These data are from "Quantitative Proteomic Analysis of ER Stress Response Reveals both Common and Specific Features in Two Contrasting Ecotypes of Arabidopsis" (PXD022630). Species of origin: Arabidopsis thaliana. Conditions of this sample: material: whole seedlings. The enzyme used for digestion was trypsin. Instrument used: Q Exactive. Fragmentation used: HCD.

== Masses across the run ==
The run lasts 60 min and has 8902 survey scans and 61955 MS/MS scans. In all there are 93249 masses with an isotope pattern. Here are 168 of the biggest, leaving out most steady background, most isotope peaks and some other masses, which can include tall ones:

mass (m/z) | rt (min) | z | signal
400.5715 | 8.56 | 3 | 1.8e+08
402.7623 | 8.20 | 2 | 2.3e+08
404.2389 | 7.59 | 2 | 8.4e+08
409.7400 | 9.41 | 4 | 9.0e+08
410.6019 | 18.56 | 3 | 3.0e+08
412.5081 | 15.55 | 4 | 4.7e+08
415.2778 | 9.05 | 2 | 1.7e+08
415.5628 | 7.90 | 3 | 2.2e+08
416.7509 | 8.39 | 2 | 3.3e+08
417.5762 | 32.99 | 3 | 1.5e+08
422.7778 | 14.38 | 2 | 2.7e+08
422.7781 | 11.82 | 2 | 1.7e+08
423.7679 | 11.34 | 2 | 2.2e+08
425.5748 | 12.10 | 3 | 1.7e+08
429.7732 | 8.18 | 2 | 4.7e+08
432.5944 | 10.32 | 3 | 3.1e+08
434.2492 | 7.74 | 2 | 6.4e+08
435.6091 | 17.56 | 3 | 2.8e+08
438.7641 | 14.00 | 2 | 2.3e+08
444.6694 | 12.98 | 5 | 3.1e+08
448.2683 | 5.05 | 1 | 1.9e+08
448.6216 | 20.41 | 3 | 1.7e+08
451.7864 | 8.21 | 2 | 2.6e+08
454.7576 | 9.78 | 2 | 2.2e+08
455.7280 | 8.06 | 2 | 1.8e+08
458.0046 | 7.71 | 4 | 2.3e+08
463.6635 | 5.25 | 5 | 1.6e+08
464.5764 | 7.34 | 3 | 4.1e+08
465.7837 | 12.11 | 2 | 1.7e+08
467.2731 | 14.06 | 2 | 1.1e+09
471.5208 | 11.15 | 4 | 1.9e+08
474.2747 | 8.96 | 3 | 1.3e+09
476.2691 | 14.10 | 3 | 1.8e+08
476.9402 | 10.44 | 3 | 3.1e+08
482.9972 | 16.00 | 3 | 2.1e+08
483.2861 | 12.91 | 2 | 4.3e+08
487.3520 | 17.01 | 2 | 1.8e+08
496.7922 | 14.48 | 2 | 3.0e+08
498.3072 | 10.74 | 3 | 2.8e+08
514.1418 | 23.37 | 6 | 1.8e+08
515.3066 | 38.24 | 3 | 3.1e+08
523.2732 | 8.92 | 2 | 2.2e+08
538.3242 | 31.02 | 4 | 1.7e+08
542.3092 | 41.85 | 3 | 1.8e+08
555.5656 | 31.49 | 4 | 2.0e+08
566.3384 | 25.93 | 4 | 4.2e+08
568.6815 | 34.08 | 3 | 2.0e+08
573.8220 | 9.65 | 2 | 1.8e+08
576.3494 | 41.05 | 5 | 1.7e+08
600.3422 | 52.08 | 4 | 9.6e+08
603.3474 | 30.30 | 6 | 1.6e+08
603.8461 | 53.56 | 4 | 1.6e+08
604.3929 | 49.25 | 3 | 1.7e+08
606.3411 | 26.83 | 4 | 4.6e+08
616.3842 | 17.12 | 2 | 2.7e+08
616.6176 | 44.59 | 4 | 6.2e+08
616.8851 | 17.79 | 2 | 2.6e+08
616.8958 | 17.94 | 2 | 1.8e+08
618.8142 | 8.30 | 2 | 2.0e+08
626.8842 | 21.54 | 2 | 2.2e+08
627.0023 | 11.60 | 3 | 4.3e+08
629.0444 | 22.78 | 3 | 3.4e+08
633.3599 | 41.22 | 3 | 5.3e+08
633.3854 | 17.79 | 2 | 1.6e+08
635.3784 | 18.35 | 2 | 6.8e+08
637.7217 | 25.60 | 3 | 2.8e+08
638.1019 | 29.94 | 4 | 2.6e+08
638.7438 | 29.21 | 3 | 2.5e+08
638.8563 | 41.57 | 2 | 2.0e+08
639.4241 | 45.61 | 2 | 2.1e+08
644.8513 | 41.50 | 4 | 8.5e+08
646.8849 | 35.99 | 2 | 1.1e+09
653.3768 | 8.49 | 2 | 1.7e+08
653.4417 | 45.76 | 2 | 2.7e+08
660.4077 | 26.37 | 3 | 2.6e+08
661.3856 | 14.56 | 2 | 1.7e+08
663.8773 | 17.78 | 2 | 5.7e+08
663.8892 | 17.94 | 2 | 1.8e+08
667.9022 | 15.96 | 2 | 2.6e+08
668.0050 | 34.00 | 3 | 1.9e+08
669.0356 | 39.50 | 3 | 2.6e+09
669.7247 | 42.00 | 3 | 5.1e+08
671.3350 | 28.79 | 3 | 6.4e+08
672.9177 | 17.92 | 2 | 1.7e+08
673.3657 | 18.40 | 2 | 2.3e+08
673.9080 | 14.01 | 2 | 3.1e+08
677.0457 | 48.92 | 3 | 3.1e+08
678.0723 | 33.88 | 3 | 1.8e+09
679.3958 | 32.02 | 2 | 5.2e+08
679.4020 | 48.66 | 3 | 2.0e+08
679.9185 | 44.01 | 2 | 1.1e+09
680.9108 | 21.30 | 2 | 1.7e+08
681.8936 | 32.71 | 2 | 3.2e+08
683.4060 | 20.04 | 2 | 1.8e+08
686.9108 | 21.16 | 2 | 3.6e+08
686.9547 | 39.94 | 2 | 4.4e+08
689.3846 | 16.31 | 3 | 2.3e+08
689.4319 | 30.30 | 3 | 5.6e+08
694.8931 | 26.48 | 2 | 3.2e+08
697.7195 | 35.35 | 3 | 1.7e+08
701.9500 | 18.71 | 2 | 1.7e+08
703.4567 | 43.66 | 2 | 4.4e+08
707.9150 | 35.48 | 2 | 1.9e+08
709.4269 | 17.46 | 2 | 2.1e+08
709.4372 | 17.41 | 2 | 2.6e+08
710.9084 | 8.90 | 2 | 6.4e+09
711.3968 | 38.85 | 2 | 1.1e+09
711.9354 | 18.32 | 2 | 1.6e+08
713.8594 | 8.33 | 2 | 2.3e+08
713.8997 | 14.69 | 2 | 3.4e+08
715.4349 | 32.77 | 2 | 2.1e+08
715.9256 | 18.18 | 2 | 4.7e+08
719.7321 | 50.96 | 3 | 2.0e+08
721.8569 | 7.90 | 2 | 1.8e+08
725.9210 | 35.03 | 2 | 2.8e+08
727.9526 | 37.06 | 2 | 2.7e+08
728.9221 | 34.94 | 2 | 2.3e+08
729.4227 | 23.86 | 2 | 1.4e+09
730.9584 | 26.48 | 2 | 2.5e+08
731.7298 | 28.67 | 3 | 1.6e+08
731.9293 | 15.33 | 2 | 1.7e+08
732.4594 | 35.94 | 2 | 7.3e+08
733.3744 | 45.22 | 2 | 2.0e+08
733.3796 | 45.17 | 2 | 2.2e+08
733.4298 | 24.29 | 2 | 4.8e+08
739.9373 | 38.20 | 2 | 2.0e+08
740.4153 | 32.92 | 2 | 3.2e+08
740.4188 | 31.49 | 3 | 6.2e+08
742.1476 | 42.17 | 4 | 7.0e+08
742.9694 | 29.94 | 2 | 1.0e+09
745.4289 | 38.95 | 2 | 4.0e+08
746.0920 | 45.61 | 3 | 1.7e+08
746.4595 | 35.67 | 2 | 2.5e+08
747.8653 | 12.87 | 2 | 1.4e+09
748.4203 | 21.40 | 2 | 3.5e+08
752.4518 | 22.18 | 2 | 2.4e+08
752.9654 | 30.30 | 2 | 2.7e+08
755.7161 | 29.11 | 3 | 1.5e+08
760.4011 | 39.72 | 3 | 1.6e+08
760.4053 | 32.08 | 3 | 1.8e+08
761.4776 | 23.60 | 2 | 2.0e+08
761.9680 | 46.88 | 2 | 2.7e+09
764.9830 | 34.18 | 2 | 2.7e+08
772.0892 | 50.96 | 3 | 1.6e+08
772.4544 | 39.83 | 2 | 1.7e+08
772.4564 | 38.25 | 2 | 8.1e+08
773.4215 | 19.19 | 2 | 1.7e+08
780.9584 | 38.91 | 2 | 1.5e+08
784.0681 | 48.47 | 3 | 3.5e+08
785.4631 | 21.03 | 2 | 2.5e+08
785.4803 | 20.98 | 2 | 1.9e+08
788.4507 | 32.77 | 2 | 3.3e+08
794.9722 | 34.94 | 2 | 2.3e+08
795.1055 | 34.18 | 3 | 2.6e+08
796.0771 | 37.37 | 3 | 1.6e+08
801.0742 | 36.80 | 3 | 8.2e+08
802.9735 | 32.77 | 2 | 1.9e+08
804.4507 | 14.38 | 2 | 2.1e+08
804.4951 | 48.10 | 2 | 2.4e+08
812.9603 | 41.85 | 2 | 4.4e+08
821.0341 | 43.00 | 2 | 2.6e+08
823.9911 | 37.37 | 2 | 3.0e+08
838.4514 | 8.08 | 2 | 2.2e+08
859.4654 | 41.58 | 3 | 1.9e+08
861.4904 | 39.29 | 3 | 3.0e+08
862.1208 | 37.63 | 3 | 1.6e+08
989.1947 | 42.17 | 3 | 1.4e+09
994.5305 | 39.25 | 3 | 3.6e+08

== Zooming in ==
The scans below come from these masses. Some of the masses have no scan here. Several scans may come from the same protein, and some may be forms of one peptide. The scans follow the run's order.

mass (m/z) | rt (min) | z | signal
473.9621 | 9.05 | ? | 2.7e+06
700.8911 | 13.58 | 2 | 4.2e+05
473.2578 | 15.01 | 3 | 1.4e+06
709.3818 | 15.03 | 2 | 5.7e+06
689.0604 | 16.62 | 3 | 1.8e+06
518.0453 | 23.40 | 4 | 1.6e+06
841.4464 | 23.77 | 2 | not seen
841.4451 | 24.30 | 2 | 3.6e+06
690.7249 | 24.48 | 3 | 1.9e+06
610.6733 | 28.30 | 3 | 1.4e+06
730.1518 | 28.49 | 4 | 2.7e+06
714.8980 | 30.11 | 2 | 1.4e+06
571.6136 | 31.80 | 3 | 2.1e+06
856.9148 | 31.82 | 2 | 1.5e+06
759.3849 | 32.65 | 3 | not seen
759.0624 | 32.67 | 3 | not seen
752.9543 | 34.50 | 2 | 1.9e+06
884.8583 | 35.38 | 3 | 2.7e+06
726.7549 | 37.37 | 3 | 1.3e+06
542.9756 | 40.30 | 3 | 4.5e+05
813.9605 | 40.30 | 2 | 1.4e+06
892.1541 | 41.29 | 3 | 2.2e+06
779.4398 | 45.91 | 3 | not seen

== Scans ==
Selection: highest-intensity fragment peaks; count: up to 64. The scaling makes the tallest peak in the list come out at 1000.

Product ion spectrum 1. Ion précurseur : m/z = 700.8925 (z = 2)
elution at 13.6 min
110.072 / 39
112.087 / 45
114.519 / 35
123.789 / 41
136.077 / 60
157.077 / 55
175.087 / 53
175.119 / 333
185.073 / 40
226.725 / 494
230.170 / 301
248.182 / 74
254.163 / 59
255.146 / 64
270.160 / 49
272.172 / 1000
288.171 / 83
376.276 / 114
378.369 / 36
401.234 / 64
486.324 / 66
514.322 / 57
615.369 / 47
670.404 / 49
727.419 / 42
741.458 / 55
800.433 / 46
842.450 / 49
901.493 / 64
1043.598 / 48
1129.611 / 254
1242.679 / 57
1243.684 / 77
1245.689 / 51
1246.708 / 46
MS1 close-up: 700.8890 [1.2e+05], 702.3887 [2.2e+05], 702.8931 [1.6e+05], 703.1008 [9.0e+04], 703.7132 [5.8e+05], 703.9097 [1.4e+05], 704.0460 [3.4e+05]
Fragment annotation:
mz,ion
175.119,y1
272.172,y2
401.234,b2
514.322,b3
615.369,b4
800.433,b7
901.493,b8
1129.611,b10
254.163,y2-H2O
255.146,y2-NH3
486.324,a3
112.087,Imm-R-NH3
230.170,tag ion
Likeliest peptide: [TMT6plex]-GNITGGATLDPR (fairly high, 95%)

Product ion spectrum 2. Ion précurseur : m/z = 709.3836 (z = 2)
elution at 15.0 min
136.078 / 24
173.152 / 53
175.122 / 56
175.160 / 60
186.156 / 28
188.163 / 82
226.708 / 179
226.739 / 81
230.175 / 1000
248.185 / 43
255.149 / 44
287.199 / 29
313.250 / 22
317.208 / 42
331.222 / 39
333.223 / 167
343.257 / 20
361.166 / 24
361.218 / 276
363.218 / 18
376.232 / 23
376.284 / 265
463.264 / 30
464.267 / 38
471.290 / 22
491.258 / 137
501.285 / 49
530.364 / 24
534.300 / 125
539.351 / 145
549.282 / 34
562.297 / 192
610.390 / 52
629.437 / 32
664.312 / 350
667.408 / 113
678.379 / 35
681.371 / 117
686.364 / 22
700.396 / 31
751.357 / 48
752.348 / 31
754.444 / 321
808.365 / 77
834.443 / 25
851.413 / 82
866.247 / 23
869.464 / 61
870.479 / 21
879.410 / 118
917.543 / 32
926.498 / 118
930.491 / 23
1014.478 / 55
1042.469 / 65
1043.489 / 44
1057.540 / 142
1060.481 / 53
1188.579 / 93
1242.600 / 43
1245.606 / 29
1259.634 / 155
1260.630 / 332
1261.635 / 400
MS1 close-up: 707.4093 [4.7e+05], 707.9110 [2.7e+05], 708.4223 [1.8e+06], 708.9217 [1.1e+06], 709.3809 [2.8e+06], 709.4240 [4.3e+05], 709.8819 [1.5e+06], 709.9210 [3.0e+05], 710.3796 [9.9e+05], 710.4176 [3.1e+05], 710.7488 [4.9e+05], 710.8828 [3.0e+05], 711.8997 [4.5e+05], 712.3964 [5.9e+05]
Fragment annotation:
mz,ion
376.284,y1
539.351,y2
610.390,y3
667.408,y4
754.444,y5
869.464,y6
926.498,y7
1057.540,y8
361.218,b1
549.282,b3
664.312,b4
751.357,b5
808.365,b6
879.410,b7
1042.469,b8
333.223,a1
464.267,a2
851.413,a7
1014.478,a8
136.078,Imm-Y
230.175,tag ion
752.348,b5 13C
870.479,y6 13C
1043.489,b8 13C
Likeliest peptide: [TMT6plex]-MMGDSGAYK[TMT6plex] (fairly high, 90%)

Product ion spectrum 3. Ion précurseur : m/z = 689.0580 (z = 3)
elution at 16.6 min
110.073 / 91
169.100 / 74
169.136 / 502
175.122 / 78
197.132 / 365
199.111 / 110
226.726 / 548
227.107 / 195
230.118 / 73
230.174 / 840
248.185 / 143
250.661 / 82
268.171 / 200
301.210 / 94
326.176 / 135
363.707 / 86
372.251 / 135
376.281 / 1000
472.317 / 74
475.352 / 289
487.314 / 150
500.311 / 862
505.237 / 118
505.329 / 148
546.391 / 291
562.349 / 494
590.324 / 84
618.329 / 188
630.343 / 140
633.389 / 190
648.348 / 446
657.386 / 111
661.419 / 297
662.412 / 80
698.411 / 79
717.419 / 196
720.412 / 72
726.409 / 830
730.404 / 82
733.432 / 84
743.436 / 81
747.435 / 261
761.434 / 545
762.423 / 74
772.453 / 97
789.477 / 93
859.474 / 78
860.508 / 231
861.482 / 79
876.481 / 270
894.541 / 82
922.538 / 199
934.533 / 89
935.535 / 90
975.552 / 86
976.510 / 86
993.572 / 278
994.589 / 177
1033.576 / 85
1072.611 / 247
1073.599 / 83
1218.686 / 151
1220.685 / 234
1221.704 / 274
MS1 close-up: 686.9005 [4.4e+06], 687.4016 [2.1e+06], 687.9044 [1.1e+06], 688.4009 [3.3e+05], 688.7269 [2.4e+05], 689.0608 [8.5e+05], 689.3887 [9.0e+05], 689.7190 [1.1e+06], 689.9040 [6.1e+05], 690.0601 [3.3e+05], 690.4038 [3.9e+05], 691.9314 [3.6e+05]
Fragment annotation:
mz,ion
376.281,y1
505.329,y2
562.349,y3
633.389,y4
747.435,y5
876.481,y6
975.552,y7
1072.611,y8
301.210,b1
372.251,b2
500.311,b3
726.409,b5
922.538,b7
993.572,b8
487.314,y2-H2O
730.404,y5-NH3
1073.599,b9-NH3
472.317,a3
698.411,a5
894.541,a7
268.171,int(PVA)
326.176,int(EPV)
230.174,tag ion
994.589,b8 13C
Likeliest peptide: [TMT6plex]-AAQPEPVAPVENAGEK[TMT6plex] (high, 99%)
Further peaks fit a co-eluting peptide: [TMT6plex]-ETSTIVGDGSTQDAVK[TMT6plex] [z=3] - y2 475.352, y3 546.391, b4 648.348, y4 661.419, b5 761.434, y5 789.477, b6 860.508

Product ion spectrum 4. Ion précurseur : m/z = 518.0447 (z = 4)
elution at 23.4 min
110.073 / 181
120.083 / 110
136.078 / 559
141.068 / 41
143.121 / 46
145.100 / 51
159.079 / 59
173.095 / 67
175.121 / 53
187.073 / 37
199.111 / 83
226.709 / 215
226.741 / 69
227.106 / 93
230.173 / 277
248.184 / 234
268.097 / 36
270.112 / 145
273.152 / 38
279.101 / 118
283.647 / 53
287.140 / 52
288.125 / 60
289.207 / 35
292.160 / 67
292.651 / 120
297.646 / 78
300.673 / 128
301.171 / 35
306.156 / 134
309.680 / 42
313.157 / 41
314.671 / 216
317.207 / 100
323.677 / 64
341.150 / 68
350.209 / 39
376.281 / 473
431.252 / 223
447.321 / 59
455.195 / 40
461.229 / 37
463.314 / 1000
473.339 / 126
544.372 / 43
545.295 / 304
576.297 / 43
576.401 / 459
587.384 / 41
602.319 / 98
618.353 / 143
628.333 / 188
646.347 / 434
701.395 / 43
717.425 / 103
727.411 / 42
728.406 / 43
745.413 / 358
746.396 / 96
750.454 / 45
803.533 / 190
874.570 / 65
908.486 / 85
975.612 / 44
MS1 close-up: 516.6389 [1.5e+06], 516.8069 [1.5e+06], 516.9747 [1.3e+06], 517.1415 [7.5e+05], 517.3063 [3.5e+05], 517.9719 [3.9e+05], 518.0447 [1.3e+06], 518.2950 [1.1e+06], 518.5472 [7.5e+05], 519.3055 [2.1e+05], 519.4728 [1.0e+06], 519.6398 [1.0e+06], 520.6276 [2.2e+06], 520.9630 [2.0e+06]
Fragment annotation:
mz,ion
376.281,y1
463.314,y2
576.401,y3
803.533,y6
874.570,y7
975.612,y8
317.207,b1
431.252,b2
545.295,b3
646.347,b4
745.413,b5
908.486,b6
628.333,b4-H2O
727.411,b5-H2O
618.353,a4
717.425,a5
145.100,int(AT-CO)
159.079,int(N[Deamidated]A-CO)
173.095,int(AT)
187.073,int(N[Deamidated]A)
270.112,int(N[Deamidated]AT-H2O)
279.101,int(YN[Deamidated])
287.140,int(TAGG)
288.125,int(N[Deamidated]AT)
136.078,Imm-Y
230.173,tag ion
Likeliest peptide: [TMT6plex]-SNNTVYN[Deamidated]ATAGGIISK[TMT6plex] (medium, 75%); or [TMT6plex]-SNNTVYNATAGGIISK[TMT6plex] picked at isotope +1 (very low, 10%)

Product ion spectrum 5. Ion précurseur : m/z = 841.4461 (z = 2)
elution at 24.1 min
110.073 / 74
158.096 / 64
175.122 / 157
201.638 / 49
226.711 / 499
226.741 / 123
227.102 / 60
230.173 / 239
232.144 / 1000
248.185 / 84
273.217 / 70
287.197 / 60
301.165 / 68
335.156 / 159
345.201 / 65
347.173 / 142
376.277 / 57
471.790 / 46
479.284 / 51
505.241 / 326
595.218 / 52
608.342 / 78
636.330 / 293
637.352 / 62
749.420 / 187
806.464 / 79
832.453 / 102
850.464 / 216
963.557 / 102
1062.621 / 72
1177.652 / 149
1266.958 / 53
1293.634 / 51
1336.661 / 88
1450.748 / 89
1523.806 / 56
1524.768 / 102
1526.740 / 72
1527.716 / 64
Fragment annotation:
mz,ion
175.122,y1
232.144,y2
347.173,y3
505.241,y5
287.197,b1
636.330,b4
749.420,b5
850.464,b6
963.557,b7
1062.621,b8
1177.652,b9
1450.748,b12
158.096,y1-NH3
608.342,a4
230.173,tag ion
Likeliest peptide: [TMT6plex]-GGYEITIVDASN[Deamidated]GR (high, 99%)

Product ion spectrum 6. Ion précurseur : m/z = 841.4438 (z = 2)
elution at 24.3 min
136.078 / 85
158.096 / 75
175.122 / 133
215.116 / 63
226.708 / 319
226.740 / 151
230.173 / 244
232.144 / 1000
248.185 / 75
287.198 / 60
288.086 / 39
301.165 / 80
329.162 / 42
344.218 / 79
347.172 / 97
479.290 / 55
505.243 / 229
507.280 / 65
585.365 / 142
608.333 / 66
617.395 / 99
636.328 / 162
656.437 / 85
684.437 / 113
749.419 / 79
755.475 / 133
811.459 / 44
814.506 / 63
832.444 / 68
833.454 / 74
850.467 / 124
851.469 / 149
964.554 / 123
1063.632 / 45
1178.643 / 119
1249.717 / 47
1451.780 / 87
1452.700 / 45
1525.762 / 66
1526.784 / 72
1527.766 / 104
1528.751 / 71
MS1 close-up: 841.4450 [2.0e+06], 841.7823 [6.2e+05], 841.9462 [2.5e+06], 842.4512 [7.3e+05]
Same precursor as scan 5 and at about the same time. Recurring here: scan 5's b1, b4, b5, b6, y1, y2, y3 and y5.
Fragment annotation:
mz,ion
175.122,y1
232.144,y2
347.172,y3
505.243,y5
287.198,b1
344.218,b2
507.280,b3
636.328,b4
749.419,b5
850.467,b6
158.096,y1-NH3
215.116,y2-NH3
329.162,y3-H2O
479.290,a3
608.333,a4
136.078,Imm-Y
230.173,tag ion
Likeliest peptide: [TMT6plex]-GGYEITIVDASN[Deamidated]GR (high, 99%)

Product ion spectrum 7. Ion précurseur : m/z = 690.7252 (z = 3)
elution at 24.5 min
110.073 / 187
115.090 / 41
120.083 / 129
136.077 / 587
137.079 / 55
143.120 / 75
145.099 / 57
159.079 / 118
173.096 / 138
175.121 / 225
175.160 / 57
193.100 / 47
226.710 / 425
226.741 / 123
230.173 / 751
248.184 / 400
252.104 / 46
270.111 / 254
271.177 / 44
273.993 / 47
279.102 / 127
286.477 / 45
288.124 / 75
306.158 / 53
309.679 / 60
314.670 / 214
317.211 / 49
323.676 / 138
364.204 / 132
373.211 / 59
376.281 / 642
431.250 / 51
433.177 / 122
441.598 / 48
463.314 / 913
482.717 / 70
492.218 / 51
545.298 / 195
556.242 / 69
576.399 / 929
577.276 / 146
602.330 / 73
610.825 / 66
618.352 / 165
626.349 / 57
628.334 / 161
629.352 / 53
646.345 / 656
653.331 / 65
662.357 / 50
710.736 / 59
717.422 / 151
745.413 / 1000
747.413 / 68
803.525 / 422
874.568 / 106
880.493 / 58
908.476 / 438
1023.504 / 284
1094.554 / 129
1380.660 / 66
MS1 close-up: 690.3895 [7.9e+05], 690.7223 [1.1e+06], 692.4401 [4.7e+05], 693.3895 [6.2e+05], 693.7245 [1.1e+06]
Fragment annotation:
mz,ion
376.281,y1
463.314,y2
576.399,y3
803.525,y6
874.568,y7
317.211,b1
431.250,b2
545.298,b3
646.345,b4
745.413,b5
908.476,b6
1023.504,b7
1094.554,b8
1380.660,b12
628.334,b4-H2O
618.352,a4
717.422,a5
880.493,a6
145.099,int(AT-CO)
173.096,int(AT)
270.111,int(N[Deamidated]AT-H2O)
279.102,int(YN[Deamidated])
288.124,int(N[Deamidated]AT)
136.077,Imm-Y
230.173,tag ion
137.079,Imm-Y 13C
Likeliest peptide: [TMT6plex]-SNNTVYN[Deamidated]ATAGGIISK[TMT6plex] picked at isotope +1 (fairly high, 90%)

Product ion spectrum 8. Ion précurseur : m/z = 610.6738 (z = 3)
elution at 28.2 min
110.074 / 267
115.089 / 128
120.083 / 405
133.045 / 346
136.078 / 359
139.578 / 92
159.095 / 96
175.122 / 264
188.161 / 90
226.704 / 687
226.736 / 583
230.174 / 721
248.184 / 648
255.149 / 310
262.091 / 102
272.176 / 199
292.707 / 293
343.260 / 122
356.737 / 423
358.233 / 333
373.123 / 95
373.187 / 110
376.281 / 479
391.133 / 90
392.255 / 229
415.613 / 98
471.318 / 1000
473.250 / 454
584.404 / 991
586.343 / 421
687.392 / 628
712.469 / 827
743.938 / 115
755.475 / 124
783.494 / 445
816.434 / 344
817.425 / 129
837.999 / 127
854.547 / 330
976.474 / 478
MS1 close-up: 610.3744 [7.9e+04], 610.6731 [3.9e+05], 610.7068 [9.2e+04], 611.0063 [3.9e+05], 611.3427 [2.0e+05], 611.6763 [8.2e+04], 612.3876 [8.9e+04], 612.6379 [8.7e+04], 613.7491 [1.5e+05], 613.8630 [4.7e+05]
Fragment annotation:
mz,ion
175.122,y1
272.176,y2
473.250,y4
586.343,y5
687.392,y6
816.434,y7
976.474,y8
358.233,b1
471.318,b2
584.404,b3
712.469,b4
783.494,b5
854.547,b6
255.149,y2-NH3
373.123,int(C[Carbamidomethyl]ET-H2O)
391.133,int(C[Carbamidomethyl]ET)
133.045,Imm-C(cam)
230.174,tag ion
817.425,y7 13C
Likeliest peptide: [TMT6plex]-QILQAAC[Carbamidomethyl]ETLSNPR (high, 99%)

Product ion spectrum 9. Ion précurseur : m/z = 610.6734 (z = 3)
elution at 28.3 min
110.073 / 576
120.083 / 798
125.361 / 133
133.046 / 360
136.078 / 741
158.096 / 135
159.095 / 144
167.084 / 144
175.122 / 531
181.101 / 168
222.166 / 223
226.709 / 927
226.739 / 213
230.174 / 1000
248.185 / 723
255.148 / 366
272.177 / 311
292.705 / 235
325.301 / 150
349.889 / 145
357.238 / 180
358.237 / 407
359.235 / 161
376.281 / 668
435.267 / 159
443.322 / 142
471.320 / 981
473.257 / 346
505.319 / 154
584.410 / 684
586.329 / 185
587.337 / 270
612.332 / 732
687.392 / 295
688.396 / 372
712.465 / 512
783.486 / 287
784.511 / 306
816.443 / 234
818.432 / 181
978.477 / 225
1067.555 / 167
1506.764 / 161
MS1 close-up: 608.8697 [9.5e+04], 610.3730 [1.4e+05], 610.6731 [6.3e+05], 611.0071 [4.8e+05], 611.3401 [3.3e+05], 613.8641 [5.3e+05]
The same precursor as scan 8 and at about the same time. Shared peaks include that scan's b2, b3, b4, y1, y2, y4, y6 and y7.
Fragment annotation:
mz,ion
175.122,y1
272.177,y2
473.257,y4
687.392,y6
816.443,y7
358.237,b1
471.320,b2
584.410,b3
712.465,b4
158.096,y1-NH3
255.148,y2-NH3
443.322,a2
133.046,Imm-C(cam)
230.174,tag ion
359.235,b1 13C
Likeliest peptide: [TMT6plex]-QILQAAC[Carbamidomethyl]ETLSNPR (high, 99%)

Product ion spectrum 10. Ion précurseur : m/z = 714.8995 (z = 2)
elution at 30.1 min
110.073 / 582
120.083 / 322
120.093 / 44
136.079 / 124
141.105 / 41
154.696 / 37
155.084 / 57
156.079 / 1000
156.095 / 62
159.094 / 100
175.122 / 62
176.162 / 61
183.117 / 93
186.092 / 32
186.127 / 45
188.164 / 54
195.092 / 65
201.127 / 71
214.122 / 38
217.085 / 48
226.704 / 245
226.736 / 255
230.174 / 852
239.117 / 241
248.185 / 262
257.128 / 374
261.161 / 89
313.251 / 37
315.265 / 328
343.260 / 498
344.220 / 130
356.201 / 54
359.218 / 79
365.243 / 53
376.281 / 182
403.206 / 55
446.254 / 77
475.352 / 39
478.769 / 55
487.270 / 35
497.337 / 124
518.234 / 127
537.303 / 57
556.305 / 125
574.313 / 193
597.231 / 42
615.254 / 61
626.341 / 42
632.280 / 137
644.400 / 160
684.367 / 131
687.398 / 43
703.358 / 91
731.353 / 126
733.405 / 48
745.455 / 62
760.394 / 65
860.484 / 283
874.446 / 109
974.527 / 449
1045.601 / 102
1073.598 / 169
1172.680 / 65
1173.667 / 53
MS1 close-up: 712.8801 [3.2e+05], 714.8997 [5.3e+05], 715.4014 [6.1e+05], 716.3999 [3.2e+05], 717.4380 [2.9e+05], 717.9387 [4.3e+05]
Fragment annotation:
mz,ion
156.079,y1
257.128,y2
356.201,y3
343.260,b1
497.337,b3
644.400,b4
745.455,b5
860.484,b6
974.527,b7
1073.598,b8
1172.680,b9
239.117,y2-H2O
315.265,a1
1045.601,a8
155.084,int(PG)
183.117,int(VT-H2O)
186.127,int(NV-CO)
201.127,int(VT)
214.122,int(NV)
217.085,int(TD)
403.206,int(PGFT)
518.234,int(PGFTD)
632.280,int(PGFTDN)
110.073,Imm-H
120.083,Imm-F
230.174,tag ion
1173.667,b9 13C
Likeliest peptide: [TMT6plex]-IPGFTDNVVTH (high, 99%)

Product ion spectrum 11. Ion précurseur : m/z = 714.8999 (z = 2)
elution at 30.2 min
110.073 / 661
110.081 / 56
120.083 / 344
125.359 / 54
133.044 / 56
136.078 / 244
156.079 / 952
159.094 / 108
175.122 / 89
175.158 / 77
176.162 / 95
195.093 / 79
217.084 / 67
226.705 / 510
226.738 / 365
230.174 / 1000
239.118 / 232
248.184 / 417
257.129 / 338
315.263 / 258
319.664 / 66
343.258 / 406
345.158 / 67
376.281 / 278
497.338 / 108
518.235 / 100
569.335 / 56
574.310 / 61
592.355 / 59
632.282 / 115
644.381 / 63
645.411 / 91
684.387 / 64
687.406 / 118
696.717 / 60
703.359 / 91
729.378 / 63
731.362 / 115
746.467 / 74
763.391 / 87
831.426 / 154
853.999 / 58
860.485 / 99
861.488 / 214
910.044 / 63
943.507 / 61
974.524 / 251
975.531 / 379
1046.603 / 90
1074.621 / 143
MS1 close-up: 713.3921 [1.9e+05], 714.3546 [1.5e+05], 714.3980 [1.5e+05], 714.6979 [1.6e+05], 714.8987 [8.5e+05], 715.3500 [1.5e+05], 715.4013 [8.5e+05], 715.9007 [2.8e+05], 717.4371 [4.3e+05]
The same precursor as scan 10 and at about the same time. The peaks in common include scan 10's b1, b3, b6, b7, y1 and y2.
Fragment annotation:
mz,ion
156.079,y1
257.129,y2
343.258,b1
497.338,b3
860.485,b6
974.524,b7
239.118,y2-H2O
315.263,a1
518.235,int(PGFTD)
632.282,int(PGFTDN)
110.073,Imm-H
120.083,Imm-F
230.174,tag ion
Likeliest peptide: [TMT6plex]-IPGFTDNVVTH (high, 99%)

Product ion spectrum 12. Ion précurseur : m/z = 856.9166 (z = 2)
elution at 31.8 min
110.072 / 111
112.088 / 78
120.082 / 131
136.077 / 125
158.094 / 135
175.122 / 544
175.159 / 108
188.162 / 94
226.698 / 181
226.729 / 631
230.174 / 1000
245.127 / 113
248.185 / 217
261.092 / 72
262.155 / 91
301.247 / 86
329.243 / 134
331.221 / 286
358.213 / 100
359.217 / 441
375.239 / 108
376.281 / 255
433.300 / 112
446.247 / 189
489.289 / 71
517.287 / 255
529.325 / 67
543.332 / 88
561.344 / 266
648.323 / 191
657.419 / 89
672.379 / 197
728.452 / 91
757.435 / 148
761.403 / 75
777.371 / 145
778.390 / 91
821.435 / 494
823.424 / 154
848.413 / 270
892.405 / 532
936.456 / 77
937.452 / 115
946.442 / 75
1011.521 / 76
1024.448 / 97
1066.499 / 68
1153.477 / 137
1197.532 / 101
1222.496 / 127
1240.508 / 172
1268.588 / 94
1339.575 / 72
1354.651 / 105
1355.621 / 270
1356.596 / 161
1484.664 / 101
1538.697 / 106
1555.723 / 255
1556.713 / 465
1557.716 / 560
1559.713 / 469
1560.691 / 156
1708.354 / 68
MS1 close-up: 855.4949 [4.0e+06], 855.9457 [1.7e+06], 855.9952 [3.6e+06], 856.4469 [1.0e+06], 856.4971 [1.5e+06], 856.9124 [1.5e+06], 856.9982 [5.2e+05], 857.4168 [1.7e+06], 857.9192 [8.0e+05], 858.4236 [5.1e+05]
Fragment annotation:
mz,ion
175.122,y1
262.155,y2
375.239,y3
561.344,y5
821.435,y7
936.456,y8
359.217,b1
446.247,b2
517.287,b3
648.323,b4
777.371,b5
892.405,b6
1538.697,b12
158.094,y1-NH3
245.127,y2-NH3
358.213,y3-NH3
543.332,y5-H2O
672.379,y6-H2O
331.221,a1
489.289,a3
848.413,precursor-NH3^2
112.088,Imm-R-NH3
230.174,tag ion
Likeliest peptide: [TMT6plex]-ESAMEDMESVLSR (high, 99%)

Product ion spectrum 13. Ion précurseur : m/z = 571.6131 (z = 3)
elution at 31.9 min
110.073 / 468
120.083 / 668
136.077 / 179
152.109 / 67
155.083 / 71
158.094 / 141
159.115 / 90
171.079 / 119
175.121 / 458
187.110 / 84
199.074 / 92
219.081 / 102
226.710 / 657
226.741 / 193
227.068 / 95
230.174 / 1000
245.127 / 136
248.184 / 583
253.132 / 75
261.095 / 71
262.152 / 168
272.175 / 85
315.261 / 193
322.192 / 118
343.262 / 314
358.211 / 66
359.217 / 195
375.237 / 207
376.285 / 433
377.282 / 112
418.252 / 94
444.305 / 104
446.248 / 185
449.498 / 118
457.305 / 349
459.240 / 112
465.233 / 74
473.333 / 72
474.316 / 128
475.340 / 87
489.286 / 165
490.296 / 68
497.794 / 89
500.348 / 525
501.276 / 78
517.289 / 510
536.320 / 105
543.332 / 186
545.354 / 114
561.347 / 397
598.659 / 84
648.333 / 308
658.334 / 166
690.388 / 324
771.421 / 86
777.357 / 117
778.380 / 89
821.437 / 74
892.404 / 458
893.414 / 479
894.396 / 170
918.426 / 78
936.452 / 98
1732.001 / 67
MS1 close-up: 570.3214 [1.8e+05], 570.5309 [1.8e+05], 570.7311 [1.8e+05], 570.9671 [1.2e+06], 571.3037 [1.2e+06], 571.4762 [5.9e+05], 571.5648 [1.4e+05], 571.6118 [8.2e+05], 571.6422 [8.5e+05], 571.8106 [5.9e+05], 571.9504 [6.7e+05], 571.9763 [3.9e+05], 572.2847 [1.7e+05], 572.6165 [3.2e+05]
Same neutral mass as scan 12, in a different charge state and at about the same time. The peaks in common include that scan's b5, b6, y1, y2, y3, y5, y7 and y8.
Fragment annotation:
mz,ion
175.121,y1
262.152,y2
375.237,y3
474.316,y4
561.347,y5
690.388,y6
821.437,y7
936.452,y8
359.217,b1
446.248,b2
517.289,b3
648.333,b4
777.357,b5
892.404,b6
158.094,y1-NH3
245.127,y2-NH3
358.211,y3-NH3
543.332,y5-H2O
272.175,y5-H2O^2
918.426,y8-H2O
418.252,a2
489.286,a3
230.174,tag ion
490.296,a3 13C
893.414,b6 13C
Likeliest peptide: [TMT6plex]-ESAMEDMESVLSR (high, 99%)

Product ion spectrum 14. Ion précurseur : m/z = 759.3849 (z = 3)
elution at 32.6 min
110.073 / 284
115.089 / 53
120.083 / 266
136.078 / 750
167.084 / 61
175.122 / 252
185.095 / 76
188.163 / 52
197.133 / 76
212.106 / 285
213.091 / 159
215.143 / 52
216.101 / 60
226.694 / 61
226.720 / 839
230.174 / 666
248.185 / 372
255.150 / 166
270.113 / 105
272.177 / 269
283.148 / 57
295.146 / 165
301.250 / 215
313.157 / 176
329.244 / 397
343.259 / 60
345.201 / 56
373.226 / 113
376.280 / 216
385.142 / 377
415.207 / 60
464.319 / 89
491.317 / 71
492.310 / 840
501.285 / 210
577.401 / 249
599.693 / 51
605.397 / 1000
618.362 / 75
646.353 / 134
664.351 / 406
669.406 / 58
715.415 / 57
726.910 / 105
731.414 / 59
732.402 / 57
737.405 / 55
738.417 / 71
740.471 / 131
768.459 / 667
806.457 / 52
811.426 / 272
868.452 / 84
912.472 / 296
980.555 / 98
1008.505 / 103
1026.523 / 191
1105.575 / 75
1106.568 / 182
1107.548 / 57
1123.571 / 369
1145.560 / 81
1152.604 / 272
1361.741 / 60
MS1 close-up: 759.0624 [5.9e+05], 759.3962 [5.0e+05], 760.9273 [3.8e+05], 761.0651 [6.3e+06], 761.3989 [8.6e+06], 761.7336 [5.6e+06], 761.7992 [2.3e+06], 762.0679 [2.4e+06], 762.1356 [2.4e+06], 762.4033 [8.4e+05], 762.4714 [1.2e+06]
Fragment annotation:
mz,ion
175.122,y1
272.177,y2
373.226,y3
501.285,y4
664.351,y5
811.426,y6
912.472,y7
1026.523,y8
1123.571,y9
329.244,b1
492.310,b2
605.397,b3
768.459,b4
980.555,b6
1152.604,b8
255.150,y2-NH3
1008.505,y8-H2O
1105.575,y9-H2O
301.250,a1
464.319,a2
577.401,a3
740.471,a4
185.095,int(PD-CO)
212.106,int(PN)
213.091,int(PD)
216.101,int(NT)
270.113,int(PDG)
295.146,int(PNT-H2O)
313.157,int(PNT)
385.142,int(PDGD)
120.083,Imm-F
136.078,Imm-Y
230.174,tag ion
1106.568,y9-H2O 13C
Likeliest peptide: [TMT6plex]-VYIYPDGDPNTFYQTPR picked at isotope +1 (fairly high, 90%)

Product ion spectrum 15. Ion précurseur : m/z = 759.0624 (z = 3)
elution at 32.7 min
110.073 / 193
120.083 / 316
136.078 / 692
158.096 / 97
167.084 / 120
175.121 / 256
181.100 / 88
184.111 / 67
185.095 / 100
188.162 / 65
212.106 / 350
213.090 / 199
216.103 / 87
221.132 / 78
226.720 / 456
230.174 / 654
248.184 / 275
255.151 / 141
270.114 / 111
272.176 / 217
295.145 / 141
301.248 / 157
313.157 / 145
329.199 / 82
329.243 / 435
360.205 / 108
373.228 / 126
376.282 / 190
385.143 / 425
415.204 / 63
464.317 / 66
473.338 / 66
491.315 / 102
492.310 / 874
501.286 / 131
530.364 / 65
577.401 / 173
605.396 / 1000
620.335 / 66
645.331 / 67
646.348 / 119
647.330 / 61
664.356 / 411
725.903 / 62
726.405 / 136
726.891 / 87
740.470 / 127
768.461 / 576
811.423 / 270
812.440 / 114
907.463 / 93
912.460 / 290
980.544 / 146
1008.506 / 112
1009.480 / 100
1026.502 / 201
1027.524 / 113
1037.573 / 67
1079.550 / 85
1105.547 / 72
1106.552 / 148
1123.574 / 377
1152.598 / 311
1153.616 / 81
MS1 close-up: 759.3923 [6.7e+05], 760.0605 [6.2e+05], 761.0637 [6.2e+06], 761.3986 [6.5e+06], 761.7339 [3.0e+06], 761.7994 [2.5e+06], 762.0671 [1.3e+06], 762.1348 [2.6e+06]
Fragment annotation:
mz,ion
175.121,y1
272.176,y2
373.228,y3
501.286,y4
664.356,y5
811.423,y6
1123.574,y9
329.243,b1
492.310,b2
605.396,b3
768.461,b4
980.544,b6
1037.573,b7
1152.598,b8
158.096,y1-NH3
255.151,y2-NH3
646.348,y5-H2O
647.330,y5-NH3
1008.506,y8-H2O
1009.480,y8-NH3
1105.547,y9-H2O
1106.552,y9-NH3
301.248,a1
464.317,a2
577.401,a3
740.470,a4
184.111,int(PN-CO)
185.095,int(PD-CO)
212.106,int(PN)
213.090,int(PD)
216.103,int(NT)
270.114,int(PDG)
295.145,int(PNT-H2O)
313.157,int(PNT)
385.143,int(PDGD)
120.083,Imm-F
136.078,Imm-Y
230.174,tag ion
812.440,y6 13C
1153.616,b8 13C
Likeliest peptide: [TMT6plex]-VYIYPDGDPNTFYQTPR (high, 99%)

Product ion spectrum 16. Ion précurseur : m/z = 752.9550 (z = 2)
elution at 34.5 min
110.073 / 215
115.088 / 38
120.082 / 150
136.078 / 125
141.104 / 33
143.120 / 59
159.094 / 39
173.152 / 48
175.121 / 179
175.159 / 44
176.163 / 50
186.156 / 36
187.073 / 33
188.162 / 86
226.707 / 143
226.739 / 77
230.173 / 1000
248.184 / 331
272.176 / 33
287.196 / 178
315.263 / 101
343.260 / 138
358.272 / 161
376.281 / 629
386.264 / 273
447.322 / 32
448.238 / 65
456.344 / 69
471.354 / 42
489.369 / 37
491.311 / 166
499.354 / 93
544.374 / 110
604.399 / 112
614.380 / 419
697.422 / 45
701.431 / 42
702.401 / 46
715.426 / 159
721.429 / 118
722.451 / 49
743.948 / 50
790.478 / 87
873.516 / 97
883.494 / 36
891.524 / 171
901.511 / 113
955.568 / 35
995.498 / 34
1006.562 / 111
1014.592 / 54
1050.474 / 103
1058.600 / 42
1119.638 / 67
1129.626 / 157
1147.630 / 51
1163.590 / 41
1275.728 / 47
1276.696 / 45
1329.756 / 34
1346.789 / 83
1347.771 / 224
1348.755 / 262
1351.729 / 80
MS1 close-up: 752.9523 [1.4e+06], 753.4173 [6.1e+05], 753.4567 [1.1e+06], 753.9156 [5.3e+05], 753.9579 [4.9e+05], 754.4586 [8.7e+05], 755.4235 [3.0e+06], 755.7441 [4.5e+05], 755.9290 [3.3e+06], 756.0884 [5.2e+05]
Fragment annotation:
mz,ion
376.281,y1
491.311,y2
604.399,y3
790.478,y4
891.524,y5
1006.562,y6
1119.638,y7
287.196,b1
386.264,b2
499.354,b3
614.380,b4
715.426,b5
901.511,b6
1014.592,b7
1129.626,b8
873.516,y5-H2O
697.422,b5-H2O
883.494,b6-H2O
358.272,a2
471.354,a3
743.948,precursor-H2O^2
159.094,Imm-W
230.173,tag ion
Likeliest peptide: [TMT6plex]-GVIDTWIDK[TMT6plex] (high, 99%)

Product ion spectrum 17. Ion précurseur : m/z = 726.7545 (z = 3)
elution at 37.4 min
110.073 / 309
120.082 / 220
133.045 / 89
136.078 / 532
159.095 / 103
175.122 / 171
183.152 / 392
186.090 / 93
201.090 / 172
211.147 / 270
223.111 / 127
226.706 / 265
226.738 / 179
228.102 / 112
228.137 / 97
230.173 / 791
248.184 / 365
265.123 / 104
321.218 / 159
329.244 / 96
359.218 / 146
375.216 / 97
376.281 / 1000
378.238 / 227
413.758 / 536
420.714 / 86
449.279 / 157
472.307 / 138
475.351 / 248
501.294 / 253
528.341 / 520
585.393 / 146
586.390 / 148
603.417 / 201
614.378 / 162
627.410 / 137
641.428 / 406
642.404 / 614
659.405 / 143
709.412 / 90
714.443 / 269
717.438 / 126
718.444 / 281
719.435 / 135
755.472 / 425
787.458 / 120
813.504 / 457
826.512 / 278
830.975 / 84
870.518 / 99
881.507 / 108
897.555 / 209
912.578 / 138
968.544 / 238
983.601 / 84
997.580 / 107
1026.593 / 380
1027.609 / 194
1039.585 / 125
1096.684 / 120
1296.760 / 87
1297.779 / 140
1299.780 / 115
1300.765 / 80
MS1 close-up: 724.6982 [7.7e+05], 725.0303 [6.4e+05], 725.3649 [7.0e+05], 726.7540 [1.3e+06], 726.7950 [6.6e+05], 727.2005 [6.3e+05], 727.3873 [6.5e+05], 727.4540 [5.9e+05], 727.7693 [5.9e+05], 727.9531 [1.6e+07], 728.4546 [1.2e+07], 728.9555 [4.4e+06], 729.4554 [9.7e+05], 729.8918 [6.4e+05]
Fragment annotation:
mz,ion
376.281,y1
475.351,y2
603.417,y3
718.444,y4
881.507,y5
968.544,y6
1039.585,y7
528.341,b3
641.428,b4
755.472,b5
826.512,b6
897.555,b7
1026.593,b8
585.393,y3-H2O
586.390,y3-NH3
136.078,Imm-Y
230.173,tag ion
719.435,y4 13C
1027.609,b8 13C
Likeliest peptide: [TMT6plex]-NAIINAAELASYDQVK[TMT6plex] (high, 99%)

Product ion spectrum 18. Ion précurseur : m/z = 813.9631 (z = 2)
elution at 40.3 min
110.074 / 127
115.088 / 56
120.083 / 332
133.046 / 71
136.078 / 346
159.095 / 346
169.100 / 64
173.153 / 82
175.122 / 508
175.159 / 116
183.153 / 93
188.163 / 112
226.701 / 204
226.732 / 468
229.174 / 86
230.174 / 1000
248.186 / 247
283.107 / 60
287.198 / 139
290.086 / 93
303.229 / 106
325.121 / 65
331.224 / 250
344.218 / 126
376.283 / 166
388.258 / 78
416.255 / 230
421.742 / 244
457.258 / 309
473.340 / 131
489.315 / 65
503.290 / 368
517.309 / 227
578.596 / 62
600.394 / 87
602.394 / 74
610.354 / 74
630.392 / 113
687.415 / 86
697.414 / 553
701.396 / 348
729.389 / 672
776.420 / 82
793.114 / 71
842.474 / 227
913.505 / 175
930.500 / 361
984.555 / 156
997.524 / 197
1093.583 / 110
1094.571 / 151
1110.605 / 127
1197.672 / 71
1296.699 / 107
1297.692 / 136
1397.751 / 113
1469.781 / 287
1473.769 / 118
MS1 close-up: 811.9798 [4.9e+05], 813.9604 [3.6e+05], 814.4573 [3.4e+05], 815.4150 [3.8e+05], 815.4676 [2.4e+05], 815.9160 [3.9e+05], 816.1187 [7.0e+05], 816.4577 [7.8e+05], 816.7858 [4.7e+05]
Fragment annotation:
mz,ion
175.122,y1
697.414,y5
997.524,y8
1110.605,y9
1296.699,y10
331.224,b1
517.309,b2
630.392,b3
687.415,b4
930.500,b6
1093.583,b7
303.229,a1
489.315,a2
602.394,a3
120.083,Imm-F
136.078,Imm-Y
159.095,Imm-W
230.174,tag ion
1297.692,y10 13C
Likeliest peptide: [TMT6plex]-TWLGQDYLFVR (high, 99%)

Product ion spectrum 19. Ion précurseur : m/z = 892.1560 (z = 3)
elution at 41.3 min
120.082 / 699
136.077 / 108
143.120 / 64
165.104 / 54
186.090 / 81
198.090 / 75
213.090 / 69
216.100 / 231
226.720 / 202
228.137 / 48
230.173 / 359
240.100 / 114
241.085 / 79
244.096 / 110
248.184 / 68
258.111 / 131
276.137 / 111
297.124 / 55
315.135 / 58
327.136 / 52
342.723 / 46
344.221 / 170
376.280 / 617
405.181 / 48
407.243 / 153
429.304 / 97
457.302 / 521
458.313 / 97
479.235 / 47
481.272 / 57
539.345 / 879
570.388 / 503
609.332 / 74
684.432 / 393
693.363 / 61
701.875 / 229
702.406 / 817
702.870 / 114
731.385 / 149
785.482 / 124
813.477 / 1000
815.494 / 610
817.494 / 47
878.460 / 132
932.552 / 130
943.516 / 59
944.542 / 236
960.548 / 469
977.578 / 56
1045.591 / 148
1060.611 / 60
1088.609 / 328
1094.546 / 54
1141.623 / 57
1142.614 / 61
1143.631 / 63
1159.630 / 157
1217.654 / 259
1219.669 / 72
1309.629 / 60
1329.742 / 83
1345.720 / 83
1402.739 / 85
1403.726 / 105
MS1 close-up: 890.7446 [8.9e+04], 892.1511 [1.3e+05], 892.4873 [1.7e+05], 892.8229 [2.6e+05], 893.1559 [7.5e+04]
Fragment annotation:
mz,ion
376.280,y1
539.345,y2
702.406,y3
815.494,y4
944.542,y5
1045.591,y6
1159.630,y7
1329.742,y9
344.221,b1
457.302,b2
570.388,b3
684.432,b4
813.477,b5
960.548,b6
1088.609,b7
1217.654,b8
1345.720,b9
1402.739,b10
1141.623,y7-H2O
1142.614,y7-NH3
943.516,b6-NH3
429.304,a2
785.482,a5
932.552,a6
1060.611,a7
186.090,int(QG)
198.090,int(NT-H2O)
216.100,int(NT)
228.137,int(IN)
240.100,int(QE-H2O)
244.096,int(NE)
258.111,int(QE)
276.137,int(FQ)
297.124,int(EQG-H2O)
315.135,int(EQG)
327.136,int(YY)
405.181,int(EFQ)
120.082,Imm-F
136.077,Imm-Y
230.173,tag ion
458.313,b2 13C
1143.631,y7-NH3 13C
1403.726,b10 13C
Likeliest peptide: [TMT6plex]-NIINEFQEQGLNTELYYK[TMT6plex] (high, 99%)

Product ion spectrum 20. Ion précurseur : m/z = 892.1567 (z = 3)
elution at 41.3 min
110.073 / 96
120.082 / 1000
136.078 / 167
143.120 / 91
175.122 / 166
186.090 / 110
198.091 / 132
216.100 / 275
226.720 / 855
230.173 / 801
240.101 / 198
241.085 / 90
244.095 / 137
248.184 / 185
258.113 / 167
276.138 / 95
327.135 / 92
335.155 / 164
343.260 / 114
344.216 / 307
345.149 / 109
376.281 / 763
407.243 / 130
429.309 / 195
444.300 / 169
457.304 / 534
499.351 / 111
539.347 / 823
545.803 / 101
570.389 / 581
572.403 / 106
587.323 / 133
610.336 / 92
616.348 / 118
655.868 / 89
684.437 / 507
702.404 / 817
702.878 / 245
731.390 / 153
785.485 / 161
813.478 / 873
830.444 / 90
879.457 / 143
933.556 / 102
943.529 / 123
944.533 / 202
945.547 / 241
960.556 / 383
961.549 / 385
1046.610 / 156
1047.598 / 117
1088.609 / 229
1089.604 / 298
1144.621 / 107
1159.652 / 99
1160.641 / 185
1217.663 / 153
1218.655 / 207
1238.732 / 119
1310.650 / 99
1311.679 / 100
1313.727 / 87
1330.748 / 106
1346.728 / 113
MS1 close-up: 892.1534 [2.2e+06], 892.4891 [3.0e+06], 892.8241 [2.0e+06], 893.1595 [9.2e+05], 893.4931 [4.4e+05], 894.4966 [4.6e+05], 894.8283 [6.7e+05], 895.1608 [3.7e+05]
Same precursor as scan 19 and at about the same time. Recurring here: that scan's b6, b7, b8, y1, y2, y3, y5 and y7.
Fragment annotation:
mz,ion
376.281,y1
539.347,y2
702.404,y3
944.533,y5
1159.652,y7
344.216,b1
457.304,b2
570.389,b3
684.437,b4
813.478,b5
960.556,b6
1088.609,b7
1217.663,b8
943.529,b6-NH3
429.309,a2
785.485,a5
186.090,int(QG)
198.091,int(NT-H2O)
216.100,int(NT)
240.101,int(QE-H2O)
244.095,int(NE)
258.113,int(QE)
276.138,int(FQ)
327.135,int(YY)
345.149,int(NTE)
120.082,Imm-F
136.078,Imm-Y
230.173,tag ion
945.547,y5 13C
961.549,b6 13C
1089.604,b7 13C
1218.655,b8 13C
Likeliest peptide: [TMT6plex]-NIINEFQEQGLNTELYYK[TMT6plex] (high, 99%)

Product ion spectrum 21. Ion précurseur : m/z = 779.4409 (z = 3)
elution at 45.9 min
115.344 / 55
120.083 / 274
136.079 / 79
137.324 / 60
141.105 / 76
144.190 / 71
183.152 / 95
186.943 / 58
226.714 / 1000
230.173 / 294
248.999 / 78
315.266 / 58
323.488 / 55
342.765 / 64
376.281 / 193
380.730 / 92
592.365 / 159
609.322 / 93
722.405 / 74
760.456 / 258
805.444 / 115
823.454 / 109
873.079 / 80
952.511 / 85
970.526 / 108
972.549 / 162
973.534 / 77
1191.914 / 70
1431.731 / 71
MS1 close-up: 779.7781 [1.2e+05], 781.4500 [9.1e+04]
Fragment annotation:
mz,ion
376.281,y1
592.365,y3
760.456,y5
380.730,y5^2
972.549,y7
609.322,b3
722.405,b4
823.454,b5
970.526,b6
805.444,b5-H2O
952.511,b6-H2O
120.083,Imm-F
136.079,Imm-Y
230.173,tag ion
Likeliest peptide: [TMT6plex]-YSEITFPILAPDPATN[Deamidated]K[TMT6plex] (fairly high, 95%)

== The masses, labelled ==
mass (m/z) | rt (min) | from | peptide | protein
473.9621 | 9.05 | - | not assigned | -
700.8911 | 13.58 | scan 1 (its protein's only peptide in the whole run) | [TMT6plex]-GNITGGATLDPR | ALIS3 (rests on one peptide)
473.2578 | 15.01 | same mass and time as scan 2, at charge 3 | [TMT6plex]-MMGDSGAYK[TMT6plex] | PUMP1
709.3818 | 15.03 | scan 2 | [TMT6plex]-MMGDSGAYK[TMT6plex] | PUMP1
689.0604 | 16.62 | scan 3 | [TMT6plex]-AAQPEPVAPVENAGEK[TMT6plex] | Eukaryotic translation initiation factor 5B (A0A7G2E3E1)
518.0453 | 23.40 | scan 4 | [TMT6plex]-SNNTVYN[Deamidated]ATAGGIISK[TMT6plex] (uncertain) | petA
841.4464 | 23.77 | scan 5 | [TMT6plex]-GGYEITIVDASN[Deamidated]GR | petA
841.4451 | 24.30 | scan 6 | [TMT6plex]-GGYEITIVDASN[Deamidated]GR | petA
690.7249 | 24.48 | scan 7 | [TMT6plex]-SNNTVYN[Deamidated]ATAGGIISK[TMT6plex] picked at isotope +1 | petA
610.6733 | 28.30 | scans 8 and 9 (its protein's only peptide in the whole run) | [TMT6plex]-QILQAAC[Carbamidomethyl]ETLSNPR | ARC6 (rests on one peptide)
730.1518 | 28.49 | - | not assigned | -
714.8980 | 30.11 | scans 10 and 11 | [TMT6plex]-IPGFTDNVVTH | PUMP1
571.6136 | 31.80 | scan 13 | [TMT6plex]-ESAMEDMESVLSR | Eukaryotic translation initiation factor 5B (A0A7G2E3E1)
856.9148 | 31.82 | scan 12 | [TMT6plex]-ESAMEDMESVLSR | Eukaryotic translation initiation factor 5B (A0A7G2E3E1)
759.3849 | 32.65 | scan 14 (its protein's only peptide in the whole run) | [TMT6plex]-VYIYPDGDPNTFYQTPR picked at isotope +1 | hypothetical protein (A0A7G2F3S8) (rests on one peptide)
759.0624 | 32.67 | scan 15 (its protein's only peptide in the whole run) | [TMT6plex]-VYIYPDGDPNTFYQTPR | hypothetical protein (A0A7G2F3S8) (rests on one peptide)
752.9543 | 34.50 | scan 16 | [TMT6plex]-GVIDTWIDK[TMT6plex] | TENA_E
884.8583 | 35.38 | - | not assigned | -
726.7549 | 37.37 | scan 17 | [TMT6plex]-NAIINAAELASYDQVK[TMT6plex] | PUMP1
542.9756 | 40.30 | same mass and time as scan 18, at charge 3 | [TMT6plex]-TWLGQDYLFVR | TENA_E
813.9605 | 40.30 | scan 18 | [TMT6plex]-TWLGQDYLFVR | TENA_E
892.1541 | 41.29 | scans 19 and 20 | [TMT6plex]-NIINEFQEQGLNTELYYK[TMT6plex] | Eukaryotic translation initiation factor 5B (A0A7G2E3E1)
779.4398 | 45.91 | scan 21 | [TMT6plex]-YSEITFPILAPDPATN[Deamidated]K[TMT6plex] | petA

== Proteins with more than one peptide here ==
- Scans 2, 10, 11 and 17: 3 peptides of Mitochondrial uncoupling protein 1 (PUMP1, O81845). These scans cover residues 186-201, 207-217 and 242-250 of its 306 residues.
- Scans 3, 12, 13, 19 and 20: 3 peptides of Eukaryotic translation initiation factor 5B (AT9943_LOCUS5686, A0A7G2E3E1). These scans cover residues 329-344, 865-882 and 1033-1045 of its 1311 residues.
- Scans 4, 5, 6, 7 and 21: 3 peptides of Cytochrome f (petA, P56771). These scans cover residues 158-174, 201-216 and 223-236 of its 320 residues.
- Scans 16 and 18: 2 peptides of Bifunctional TENA-E protein (TENA_E, Q9ASY9). These scans cover residues 5-13 and 42-52 of its 221 residues.